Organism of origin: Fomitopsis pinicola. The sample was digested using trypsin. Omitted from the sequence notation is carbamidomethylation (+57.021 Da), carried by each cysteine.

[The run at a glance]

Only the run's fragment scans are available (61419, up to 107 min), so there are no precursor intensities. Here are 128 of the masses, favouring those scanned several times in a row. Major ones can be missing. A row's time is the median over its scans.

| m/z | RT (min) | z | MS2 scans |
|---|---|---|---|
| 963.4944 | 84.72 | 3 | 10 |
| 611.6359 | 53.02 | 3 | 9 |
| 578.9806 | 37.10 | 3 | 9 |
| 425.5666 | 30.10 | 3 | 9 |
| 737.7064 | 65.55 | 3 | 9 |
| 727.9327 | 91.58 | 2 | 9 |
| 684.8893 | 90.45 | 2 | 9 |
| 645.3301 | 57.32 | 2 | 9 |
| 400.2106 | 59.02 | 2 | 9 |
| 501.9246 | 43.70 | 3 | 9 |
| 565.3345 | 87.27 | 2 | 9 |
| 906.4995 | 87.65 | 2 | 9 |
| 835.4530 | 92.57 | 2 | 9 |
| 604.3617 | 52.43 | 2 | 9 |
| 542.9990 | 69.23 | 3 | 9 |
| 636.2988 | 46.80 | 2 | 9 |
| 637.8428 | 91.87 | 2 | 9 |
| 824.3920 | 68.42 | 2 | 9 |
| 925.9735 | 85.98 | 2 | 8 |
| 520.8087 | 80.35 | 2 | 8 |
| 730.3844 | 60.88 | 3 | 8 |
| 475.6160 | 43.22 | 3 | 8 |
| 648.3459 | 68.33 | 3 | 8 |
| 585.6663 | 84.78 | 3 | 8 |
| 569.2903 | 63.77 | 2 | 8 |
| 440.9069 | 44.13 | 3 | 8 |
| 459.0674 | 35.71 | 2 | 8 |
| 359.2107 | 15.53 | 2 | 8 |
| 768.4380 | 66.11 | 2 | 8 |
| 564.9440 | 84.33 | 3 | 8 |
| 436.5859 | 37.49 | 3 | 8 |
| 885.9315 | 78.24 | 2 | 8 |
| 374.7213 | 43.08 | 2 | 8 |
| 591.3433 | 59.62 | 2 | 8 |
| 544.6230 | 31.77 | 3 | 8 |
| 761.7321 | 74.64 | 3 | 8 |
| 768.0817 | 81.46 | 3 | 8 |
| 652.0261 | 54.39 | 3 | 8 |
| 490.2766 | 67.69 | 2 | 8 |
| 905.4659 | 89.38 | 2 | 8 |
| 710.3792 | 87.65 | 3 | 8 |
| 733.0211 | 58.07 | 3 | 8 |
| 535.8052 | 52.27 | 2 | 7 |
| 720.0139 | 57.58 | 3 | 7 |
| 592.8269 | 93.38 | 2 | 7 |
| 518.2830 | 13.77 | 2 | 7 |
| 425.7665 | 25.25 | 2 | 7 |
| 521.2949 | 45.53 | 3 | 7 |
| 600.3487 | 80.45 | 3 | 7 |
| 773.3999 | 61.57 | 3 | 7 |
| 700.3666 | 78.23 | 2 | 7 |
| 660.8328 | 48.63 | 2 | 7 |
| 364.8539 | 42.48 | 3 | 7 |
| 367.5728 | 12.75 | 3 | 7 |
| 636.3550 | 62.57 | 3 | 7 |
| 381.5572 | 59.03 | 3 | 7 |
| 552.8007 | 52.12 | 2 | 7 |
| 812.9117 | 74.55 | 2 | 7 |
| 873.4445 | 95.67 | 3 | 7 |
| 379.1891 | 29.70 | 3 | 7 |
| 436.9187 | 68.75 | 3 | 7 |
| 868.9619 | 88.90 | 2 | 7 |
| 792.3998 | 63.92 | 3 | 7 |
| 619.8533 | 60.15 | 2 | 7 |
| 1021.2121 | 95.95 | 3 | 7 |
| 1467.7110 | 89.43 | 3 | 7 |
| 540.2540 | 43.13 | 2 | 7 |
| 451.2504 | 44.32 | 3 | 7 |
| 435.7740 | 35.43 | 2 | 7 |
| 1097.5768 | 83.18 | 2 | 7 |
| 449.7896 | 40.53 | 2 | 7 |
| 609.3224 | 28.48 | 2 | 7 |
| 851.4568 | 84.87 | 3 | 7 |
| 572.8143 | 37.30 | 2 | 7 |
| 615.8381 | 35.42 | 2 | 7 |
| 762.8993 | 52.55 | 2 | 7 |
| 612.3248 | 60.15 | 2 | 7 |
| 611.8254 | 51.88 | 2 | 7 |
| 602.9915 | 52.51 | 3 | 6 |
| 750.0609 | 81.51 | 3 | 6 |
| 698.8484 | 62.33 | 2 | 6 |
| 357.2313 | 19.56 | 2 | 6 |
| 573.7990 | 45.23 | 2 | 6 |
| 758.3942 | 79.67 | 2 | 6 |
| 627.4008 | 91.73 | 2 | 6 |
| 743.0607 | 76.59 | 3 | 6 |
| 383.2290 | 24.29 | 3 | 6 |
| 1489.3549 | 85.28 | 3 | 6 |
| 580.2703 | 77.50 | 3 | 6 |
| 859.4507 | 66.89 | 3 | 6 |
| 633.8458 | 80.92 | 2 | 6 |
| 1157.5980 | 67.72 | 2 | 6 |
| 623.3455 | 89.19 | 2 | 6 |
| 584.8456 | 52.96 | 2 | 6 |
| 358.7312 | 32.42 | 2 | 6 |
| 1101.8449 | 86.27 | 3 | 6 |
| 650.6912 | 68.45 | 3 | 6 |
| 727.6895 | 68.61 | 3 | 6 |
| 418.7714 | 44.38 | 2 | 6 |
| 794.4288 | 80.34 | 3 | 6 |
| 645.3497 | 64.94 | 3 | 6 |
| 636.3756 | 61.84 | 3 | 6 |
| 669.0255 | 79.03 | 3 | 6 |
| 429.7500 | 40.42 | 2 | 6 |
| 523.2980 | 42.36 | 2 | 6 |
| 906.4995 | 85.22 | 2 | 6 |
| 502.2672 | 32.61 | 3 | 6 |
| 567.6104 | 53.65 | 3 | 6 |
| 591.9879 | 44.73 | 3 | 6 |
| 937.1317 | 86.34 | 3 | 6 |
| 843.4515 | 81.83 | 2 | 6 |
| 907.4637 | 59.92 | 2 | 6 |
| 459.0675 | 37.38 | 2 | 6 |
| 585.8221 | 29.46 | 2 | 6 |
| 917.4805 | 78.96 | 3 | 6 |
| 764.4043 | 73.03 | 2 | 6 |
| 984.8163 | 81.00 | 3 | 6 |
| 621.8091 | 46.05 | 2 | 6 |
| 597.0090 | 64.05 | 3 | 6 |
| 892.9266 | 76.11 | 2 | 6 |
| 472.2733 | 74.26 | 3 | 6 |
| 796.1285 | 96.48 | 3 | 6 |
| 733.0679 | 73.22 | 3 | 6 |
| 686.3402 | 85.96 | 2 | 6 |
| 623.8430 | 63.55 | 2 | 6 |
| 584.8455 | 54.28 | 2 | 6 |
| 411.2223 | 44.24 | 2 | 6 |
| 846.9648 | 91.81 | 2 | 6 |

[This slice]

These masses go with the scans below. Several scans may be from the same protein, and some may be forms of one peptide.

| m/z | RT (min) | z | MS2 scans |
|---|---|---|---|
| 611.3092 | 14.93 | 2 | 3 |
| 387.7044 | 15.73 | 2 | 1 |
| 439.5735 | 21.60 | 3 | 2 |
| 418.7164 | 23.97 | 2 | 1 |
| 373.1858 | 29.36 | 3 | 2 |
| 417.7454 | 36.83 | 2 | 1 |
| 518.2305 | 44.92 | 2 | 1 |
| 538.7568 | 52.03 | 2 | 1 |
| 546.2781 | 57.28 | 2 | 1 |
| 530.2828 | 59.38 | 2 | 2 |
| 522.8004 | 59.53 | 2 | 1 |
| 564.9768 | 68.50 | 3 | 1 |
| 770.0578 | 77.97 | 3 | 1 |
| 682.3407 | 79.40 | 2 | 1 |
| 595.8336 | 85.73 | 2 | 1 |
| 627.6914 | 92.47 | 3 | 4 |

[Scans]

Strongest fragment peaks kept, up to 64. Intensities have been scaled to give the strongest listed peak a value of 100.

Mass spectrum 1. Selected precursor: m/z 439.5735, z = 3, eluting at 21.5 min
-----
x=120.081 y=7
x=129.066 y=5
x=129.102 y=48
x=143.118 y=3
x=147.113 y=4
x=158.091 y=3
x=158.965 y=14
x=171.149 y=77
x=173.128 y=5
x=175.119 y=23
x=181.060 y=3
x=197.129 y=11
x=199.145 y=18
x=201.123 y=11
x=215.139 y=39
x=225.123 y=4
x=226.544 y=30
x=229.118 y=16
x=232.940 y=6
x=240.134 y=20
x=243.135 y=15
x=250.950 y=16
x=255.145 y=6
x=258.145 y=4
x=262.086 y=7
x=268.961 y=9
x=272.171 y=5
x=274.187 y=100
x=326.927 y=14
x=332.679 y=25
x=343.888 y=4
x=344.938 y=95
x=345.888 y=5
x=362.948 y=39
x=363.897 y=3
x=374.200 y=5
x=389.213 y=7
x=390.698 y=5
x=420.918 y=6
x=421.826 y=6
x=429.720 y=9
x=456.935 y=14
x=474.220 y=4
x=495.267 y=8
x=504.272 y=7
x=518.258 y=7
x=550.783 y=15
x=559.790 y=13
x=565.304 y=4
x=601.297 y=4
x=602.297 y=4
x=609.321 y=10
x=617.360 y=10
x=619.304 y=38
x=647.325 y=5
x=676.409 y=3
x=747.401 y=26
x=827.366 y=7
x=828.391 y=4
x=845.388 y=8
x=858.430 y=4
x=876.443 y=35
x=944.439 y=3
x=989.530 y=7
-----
Peptide: VVEIEKTEDVR [99%]
Marked peaks: 175.12: y1; 274.19: y2; 389.21: y3; 518.26: y4; 619.30: y5; 747.40: y6; 374.20: y6^2+; 876.44: y7; 989.53: y8; 495.27: y8^2+; 559.79: y9^2+; 609.32: y10^2+; 199.15: b2; 158.09: y1-NH3; 601.30: y5-H2O; 858.43: y7-H2O; 429.72: y7-H2O^2+; 550.78: y9-H2O^2+; 171.15: a2; 201.12: int(VE-CO); 215.14: int(EI-CO); 225.12: int(EI-H2O); 229.12: int(VE); 240.13: int(EK-H2O); 243.14: int(EI); 258.15: int(EK); 474.22: int(KTED)

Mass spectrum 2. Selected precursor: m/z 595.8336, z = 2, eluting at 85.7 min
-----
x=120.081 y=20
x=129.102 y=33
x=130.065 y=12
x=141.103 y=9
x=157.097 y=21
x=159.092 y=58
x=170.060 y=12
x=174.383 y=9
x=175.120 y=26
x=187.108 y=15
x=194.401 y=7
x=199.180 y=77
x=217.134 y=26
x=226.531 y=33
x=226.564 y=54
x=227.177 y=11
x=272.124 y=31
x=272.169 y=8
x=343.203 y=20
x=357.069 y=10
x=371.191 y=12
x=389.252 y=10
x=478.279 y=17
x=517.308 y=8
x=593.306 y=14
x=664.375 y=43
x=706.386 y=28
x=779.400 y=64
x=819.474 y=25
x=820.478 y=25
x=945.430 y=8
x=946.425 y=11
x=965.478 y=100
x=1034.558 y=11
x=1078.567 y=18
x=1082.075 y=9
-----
Peptide: GVDVIIDFVGR selected as M+1 [99%]
Marked peaks: 175.12: y1; 478.28: y4; 593.31: y5; 706.39: y6; 819.47: y7; 157.10: b2; 272.12: b3; 371.19: b4; 129.10: a2; 120.08: Imm-F; 820.48: y7 iso1

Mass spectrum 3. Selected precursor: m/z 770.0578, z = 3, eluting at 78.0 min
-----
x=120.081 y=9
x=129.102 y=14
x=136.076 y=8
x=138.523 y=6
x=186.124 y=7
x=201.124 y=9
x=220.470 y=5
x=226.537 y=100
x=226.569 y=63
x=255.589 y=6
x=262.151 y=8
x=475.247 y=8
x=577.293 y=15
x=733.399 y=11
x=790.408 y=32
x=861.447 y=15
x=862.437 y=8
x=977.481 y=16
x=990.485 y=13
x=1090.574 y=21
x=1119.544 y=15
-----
Peptide: IWDHAPGSLLVEEAGGVVTDSR [90%]
Marked peaks: 262.15: y2; 577.29: y5; 790.41: y8; 861.45: y9; 990.49: y10; 1119.54: y11; 977.48: b9; 1090.57: b10

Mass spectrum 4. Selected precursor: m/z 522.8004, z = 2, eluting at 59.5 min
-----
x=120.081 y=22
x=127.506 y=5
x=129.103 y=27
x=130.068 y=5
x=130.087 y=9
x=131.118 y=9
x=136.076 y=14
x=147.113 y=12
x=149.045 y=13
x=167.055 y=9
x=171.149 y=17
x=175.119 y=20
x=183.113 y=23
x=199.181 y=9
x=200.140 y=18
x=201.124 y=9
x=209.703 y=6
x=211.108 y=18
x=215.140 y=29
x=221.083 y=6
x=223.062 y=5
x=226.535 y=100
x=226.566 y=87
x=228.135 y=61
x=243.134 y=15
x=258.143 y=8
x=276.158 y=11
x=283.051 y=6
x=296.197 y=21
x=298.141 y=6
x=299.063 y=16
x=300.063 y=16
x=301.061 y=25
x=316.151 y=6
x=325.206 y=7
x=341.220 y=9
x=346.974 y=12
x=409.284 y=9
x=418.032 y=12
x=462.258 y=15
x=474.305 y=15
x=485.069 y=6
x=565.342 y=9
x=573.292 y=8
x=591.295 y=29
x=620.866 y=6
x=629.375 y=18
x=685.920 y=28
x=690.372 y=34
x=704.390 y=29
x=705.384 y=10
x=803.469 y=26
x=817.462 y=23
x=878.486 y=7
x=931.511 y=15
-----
Peptide: LNLLESVEK [99%]
Marked peaks: 147.11: y1; 276.16: y2; 462.26: y4; 591.30: y5; 704.39: y6; 817.46: y7; 931.51: y8; 228.14: b2; 341.22: b3; 129.10: y1-H2O; 130.09: y1-NH3; 258.14: y2-H2O; 573.29: y5-H2O; 211.11: b2-NH3; 565.34: b5-H2O; 200.14: a2; 298.14: int(ESV-H2O); 316.15: int(ESV)

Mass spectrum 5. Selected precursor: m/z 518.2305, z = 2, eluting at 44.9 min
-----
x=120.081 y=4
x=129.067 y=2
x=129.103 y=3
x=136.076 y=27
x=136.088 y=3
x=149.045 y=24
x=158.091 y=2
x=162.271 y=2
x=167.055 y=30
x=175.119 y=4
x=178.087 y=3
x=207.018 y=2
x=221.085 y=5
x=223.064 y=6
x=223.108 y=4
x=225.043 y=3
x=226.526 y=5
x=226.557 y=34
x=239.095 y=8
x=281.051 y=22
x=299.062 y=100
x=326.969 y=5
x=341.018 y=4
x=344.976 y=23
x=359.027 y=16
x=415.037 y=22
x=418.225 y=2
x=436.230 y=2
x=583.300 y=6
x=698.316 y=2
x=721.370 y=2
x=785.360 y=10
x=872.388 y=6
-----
Peptide: YSSDFFNR [99%]
Marked peaks: 175.12: y1; 436.23: y3; 583.30: y4; 698.32: y5; 785.36: y6; 872.39: y7; 158.09: y1-NH3; 223.11: a2; 120.08: Imm-F; 136.08: Imm-Y

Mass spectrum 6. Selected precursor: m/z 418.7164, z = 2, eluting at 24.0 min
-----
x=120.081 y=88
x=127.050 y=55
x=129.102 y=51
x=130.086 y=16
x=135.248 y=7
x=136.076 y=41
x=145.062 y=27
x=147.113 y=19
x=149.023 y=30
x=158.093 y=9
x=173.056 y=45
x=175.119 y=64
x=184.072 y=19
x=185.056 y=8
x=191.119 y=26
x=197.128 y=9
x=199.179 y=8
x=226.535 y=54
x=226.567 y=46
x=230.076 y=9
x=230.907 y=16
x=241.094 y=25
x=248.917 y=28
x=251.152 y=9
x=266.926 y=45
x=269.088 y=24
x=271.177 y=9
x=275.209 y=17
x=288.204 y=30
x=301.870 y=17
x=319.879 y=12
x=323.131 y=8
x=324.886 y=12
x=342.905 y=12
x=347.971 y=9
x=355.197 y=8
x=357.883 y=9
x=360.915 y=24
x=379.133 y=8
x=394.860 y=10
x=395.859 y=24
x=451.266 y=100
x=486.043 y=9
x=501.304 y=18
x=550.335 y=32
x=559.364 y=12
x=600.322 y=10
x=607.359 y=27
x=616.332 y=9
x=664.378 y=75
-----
Peptide: GDGGVYLR [99%]
Marked peaks: 175.12: y1; 288.20: y2; 451.27: y3; 550.34: y4; 607.36: y5; 664.38: y6; 173.06: b2; 230.08: b3; 158.09: y1-NH3; 271.18: y2-NH3; 269.09: b4-H2O; 145.06: a2; 136.08: Imm-Y

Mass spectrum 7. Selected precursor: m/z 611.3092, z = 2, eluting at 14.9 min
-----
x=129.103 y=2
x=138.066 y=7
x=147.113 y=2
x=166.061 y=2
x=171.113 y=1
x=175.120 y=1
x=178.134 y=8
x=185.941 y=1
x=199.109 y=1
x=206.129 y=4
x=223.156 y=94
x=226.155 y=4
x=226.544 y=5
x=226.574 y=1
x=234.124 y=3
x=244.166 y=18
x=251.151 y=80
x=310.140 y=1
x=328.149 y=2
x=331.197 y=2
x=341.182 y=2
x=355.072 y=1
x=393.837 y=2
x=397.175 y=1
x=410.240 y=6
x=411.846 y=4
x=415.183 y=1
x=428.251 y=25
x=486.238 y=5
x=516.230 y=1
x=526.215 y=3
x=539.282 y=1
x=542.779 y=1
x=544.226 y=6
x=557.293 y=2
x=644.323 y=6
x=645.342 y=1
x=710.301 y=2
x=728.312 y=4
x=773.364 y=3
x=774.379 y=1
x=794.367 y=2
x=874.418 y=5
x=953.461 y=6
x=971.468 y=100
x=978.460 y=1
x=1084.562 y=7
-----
Peptide: HLPTESEPSPK [99%]
Marked peaks: 147.11: y1; 244.17: y2; 331.20: y3; 428.25: y4; 557.29: y5; 644.32: y6; 773.36: y7; 874.42: y8; 971.47: y9; 486.24: y9^2+; 1084.56: y10; 542.78: y10^2+; 251.15: b2; 794.37: b7; 978.46: b9; 129.10: y1-H2O; 226.16: y2-H2O; 410.24: y4-H2O; 539.28: y5-H2O; 953.46: y9-H2O; 223.16: a2; 171.11: int(PT-CO); 199.11: int(PT); 310.14: int(PTE-H2O); 328.15: int(PTE); 415.18: int(PTES); 544.23: int(PTESE)

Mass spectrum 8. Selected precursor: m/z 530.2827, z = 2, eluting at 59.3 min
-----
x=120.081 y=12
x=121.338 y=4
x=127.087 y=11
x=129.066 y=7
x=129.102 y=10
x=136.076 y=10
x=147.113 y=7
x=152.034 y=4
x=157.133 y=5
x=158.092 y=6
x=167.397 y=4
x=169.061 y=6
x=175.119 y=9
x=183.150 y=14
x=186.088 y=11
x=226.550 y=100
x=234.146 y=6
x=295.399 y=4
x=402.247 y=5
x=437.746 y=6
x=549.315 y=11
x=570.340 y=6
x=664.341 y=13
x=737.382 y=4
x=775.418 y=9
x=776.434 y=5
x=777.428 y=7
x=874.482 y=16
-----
Peptide: GQPLDFGLGR [99%]
Marked peaks: 175.12: y1; 402.25: y4; 549.32: y5; 664.34: y6; 777.43: y7; 874.48: y8; 437.75: y8^2+; 186.09: b2; 169.06: b2-NH3; 158.09: a2; 120.08: Imm-F

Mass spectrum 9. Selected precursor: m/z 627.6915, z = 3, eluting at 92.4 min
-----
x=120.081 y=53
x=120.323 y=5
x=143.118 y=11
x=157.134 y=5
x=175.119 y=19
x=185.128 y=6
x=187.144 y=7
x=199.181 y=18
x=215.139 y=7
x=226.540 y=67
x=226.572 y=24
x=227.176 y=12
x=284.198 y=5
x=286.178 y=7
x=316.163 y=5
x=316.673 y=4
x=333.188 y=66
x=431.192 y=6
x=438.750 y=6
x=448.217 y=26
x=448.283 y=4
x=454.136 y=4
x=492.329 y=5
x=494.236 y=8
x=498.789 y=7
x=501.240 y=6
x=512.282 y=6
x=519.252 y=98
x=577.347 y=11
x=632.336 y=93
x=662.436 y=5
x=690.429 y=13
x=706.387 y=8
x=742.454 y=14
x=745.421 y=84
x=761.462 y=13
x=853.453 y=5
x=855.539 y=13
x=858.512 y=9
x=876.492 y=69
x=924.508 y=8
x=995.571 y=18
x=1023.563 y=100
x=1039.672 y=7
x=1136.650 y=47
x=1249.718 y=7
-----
Peptide: AVIVHGLADFILIADGTR [99%]
Marked peaks: 175.12: y1; 333.19: y3; 448.22: y4; 519.25: y5; 632.34: y6; 316.67: y6^2+; 745.42: y7; 858.51: y8; 284.20: b3; 577.35: b6; 690.43: b7; 761.46: b8; 876.49: b9; 438.75: b9^2+; 1023.56: b10; 512.28: b10^2+; 1136.65: b11; 1249.72: b12; 316.16: y3-NH3; 431.19: y4-NH3; 501.24: y5-H2O; 143.12: a2; 662.44: a7; 995.57: a10; 157.13: int(LA-CO); 185.13: int(LA); 199.18: int(IL-CO); 227.18: int(IL); 120.08: Imm-F

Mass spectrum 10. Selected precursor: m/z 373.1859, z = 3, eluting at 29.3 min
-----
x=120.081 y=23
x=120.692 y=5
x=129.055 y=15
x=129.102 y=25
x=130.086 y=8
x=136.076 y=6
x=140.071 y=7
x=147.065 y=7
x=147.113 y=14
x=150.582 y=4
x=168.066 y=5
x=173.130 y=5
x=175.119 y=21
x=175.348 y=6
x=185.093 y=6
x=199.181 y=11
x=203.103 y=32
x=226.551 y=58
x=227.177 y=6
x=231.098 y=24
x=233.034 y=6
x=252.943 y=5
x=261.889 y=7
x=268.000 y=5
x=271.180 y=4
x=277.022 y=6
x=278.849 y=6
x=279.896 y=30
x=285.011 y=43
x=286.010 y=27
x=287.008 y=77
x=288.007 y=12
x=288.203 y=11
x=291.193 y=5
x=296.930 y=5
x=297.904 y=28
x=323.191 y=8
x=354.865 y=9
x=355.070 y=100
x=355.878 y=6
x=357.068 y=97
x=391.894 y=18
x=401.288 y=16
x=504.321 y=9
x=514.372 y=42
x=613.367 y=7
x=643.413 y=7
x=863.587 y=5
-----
Peptide: unknown

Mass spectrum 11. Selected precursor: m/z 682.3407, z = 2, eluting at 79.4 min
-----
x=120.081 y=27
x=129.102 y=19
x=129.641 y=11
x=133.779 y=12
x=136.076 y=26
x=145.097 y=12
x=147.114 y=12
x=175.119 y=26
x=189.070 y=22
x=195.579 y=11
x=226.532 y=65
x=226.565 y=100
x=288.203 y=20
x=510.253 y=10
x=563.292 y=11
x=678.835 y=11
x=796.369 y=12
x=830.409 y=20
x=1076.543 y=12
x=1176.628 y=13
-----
Peptide: GMVFVTYYDLR [99%]
Marked peaks: 175.12: y1; 288.20: y2; 830.41: y6; 1076.54: y8; 189.07: b2; 120.08: Imm-F; 136.08: Imm-Y

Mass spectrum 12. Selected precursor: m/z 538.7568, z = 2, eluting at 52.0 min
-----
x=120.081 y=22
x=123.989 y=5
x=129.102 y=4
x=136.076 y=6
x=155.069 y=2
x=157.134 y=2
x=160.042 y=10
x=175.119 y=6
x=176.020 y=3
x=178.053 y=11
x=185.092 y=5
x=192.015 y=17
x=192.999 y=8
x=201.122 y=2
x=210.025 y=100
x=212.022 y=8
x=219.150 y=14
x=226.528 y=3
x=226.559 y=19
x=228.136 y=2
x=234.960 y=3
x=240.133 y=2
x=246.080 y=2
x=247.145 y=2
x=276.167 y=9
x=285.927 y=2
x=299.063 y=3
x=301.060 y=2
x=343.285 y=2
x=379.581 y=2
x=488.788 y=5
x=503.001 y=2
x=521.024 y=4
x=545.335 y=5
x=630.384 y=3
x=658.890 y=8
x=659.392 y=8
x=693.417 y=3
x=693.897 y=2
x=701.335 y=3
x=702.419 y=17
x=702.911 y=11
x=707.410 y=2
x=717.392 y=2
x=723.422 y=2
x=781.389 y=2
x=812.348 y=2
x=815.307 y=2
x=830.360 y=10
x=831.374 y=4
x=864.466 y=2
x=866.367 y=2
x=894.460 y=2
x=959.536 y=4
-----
Peptide: FVEFYDTR [98%]
Marked peaks: 175.12: y1; 276.17: y2; 247.15: b2; 219.15: a2; 120.08: Imm-F; 136.08: Imm-Y

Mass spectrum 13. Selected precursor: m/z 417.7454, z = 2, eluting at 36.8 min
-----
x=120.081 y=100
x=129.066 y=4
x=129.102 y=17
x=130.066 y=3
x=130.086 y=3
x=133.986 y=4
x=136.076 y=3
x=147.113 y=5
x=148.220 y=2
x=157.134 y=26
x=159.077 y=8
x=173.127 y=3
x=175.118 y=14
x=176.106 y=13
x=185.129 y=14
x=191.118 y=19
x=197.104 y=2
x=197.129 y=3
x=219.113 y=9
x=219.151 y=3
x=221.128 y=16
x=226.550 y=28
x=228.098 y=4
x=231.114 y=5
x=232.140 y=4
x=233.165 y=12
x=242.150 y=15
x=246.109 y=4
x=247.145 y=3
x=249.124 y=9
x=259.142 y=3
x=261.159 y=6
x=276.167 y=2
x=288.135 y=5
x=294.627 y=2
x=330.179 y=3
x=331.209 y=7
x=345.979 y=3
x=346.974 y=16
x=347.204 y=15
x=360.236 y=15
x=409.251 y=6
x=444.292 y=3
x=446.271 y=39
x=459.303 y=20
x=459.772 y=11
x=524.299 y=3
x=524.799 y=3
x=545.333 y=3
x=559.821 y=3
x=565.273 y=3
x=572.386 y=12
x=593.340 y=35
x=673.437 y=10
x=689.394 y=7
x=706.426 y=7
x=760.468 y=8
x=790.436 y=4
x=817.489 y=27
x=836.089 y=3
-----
Peptide: GALFVATR [99%]
Marked peaks: 175.12: y1; 276.17: y2; 347.20: y3; 446.27: y4; 593.34: y5; 706.43: y6; 129.07: b2; 242.15: b3; 259.14: y2-NH3; 330.18: y3-NH3; 689.39: y6-NH3; 120.08: Imm-F
Further peaks fit a co-eluting peptide: IAFTGSTLVGRK [z=3] - 147.11: y1; 185.13: b2; 360.24: y3; 459.30: y4; 572.39: y5; 673.44: y6; 760.47: y7; 817.49: y8

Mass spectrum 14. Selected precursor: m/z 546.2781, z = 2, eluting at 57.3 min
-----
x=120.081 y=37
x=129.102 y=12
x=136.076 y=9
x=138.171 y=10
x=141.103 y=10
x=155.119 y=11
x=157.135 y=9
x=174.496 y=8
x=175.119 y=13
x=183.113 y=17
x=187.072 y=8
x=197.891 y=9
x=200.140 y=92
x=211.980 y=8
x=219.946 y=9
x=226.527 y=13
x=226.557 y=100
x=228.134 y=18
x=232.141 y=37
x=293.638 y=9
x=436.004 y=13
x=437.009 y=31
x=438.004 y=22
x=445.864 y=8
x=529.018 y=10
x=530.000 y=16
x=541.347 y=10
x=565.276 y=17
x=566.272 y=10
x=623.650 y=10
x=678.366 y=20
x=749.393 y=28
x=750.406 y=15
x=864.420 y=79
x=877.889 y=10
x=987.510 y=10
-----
Peptide: NIDALAFDGR [99%]
Marked peaks: 175.12: y1; 232.14: y2; 565.28: y5; 678.37: y6; 749.39: y7; 864.42: y8; 228.13: b2; 200.14: a2; 187.07: int(DA); 120.08: Imm-F

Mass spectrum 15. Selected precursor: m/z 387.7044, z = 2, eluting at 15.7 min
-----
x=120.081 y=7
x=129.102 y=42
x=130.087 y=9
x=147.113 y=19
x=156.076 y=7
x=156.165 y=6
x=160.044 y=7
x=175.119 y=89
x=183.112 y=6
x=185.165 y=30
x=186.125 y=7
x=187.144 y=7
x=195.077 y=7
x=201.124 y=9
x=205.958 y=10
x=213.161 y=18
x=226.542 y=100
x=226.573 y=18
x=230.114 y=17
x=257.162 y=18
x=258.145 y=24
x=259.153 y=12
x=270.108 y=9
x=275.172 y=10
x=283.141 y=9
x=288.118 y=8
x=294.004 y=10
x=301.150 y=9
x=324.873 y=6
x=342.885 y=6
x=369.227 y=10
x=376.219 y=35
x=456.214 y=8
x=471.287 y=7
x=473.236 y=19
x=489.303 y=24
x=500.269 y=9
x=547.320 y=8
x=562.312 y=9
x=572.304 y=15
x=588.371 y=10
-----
Peptide: no confident match

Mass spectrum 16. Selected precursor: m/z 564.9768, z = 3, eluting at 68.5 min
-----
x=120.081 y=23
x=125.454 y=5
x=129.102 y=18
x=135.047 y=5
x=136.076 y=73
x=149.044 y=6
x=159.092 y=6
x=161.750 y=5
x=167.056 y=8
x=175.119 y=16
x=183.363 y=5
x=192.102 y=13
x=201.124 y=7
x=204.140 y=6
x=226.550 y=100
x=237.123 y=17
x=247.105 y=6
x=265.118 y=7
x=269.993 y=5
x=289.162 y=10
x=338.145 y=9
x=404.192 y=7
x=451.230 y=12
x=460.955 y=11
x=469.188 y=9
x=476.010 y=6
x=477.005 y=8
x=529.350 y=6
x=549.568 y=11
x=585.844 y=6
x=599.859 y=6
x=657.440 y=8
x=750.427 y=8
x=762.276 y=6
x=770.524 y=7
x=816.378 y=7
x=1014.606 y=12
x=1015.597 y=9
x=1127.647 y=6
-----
Peptide: YTETALDEIKLLQR [99%]
Marked peaks: 175.12: y1; 529.35: y4; 657.44: y5; 770.52: y6; 599.86: y10^2+; 265.12: b2; 247.11: b2-H2O; 237.12: a2; 136.08: Imm-Y

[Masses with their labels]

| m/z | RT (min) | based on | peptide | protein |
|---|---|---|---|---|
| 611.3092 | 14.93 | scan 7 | HLPTESEPSPK | 60S ribosomal protein L20 (S8DZB2) |
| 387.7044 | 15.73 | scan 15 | unknown | - |
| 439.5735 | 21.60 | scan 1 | VVEIEKTEDVR | 60S ribosomal protein L20 (S8DZB2) |
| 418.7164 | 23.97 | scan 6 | GDGGVYLR | 3'(2'),5'-bisphosphate nucleotidase (S8F6B7) |
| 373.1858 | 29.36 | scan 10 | unknown | - |
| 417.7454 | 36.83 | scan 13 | GALFVATR | 3'(2'),5'-bisphosphate nucleotidase (S8F6B7) |
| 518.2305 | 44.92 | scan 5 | YSSDFFNR | non-specific serine/threonine protein kinase (S8DMV6) |
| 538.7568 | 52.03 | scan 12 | FVEFYDTR | RRM domain-containing protein (A0A165T5E0) |
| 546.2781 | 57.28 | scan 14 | NIDALAFDGR | Enoyl reductase (ER) domain-containing protein (S8EAF2) |
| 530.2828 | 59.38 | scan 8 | GQPLDFGLGR | 3'(2'),5'-bisphosphate nucleotidase (S8F6B7) |
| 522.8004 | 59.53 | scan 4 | LNLLESVEK | 3'(2'),5'-bisphosphate nucleotidase (S8F6B7) |
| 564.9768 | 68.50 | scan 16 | YTETALDEIKLLQR | non-specific serine/threonine protein kinase (S8DMV6) |
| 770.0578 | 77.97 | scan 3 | IWDHAPGSLLVEEAGGVVTDSR | 3'(2'),5'-bisphosphate nucleotidase (S8F6B7) |
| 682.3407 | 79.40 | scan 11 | GMVFVTYYDLR | RRM domain-containing protein (A0A165T5E0) |
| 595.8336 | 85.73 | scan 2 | GVDVIIDFVGR selected as M+1 | Enoyl reductase (ER) domain-containing protein (S8EAF2) |
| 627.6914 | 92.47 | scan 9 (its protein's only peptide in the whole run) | AVIVHGLADFILIADGTR | Carboxypeptidase (S8E501) (rests on one peptide) |

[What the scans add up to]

- Scans 1 and 7: 2 peptides of 60S ribosomal protein L20 (FOMPIDRAFT_1025390, S8DZB2, Fomitopsis schrenkii). These scans cover residues 12-22 and 125-135 of its 170 residues.
- Scans 2 and 14: 2 peptides of Enoyl reductase (ER) domain-containing protein (FOMPIDRAFT_161321, S8EAF2, Fomitopsis schrenkii). These scans cover residues 212-222 and 228-237 of its 335 residues.
- Scans 3, 4, 6, 8 and 13: 5 peptides of 3'(2'),5'-bisphosphate nucleotidase (FOMPIDRAFT_1033350, S8F6B7, Fomitopsis schrenkii). These scans cover residues 191-198, 233-241, 277-284 and 295-326 of its 362 residues.
- Scans 5 and 16: 2 peptides of non-specific serine/threonine protein kinase (FOMPIDRAFT_1169433, S8DMV6, Fomitopsis schrenkii). These scans cover residues 67-80 and 484-491 of its 661 residues.
- Scans 11 and 12: 2 peptides of RRM domain-containing protein (DAEQUDRAFT_808908, A0A165T5E0, Daedalea quercina). These scans cover residues 210-220 and 308-315 of its 684 residues.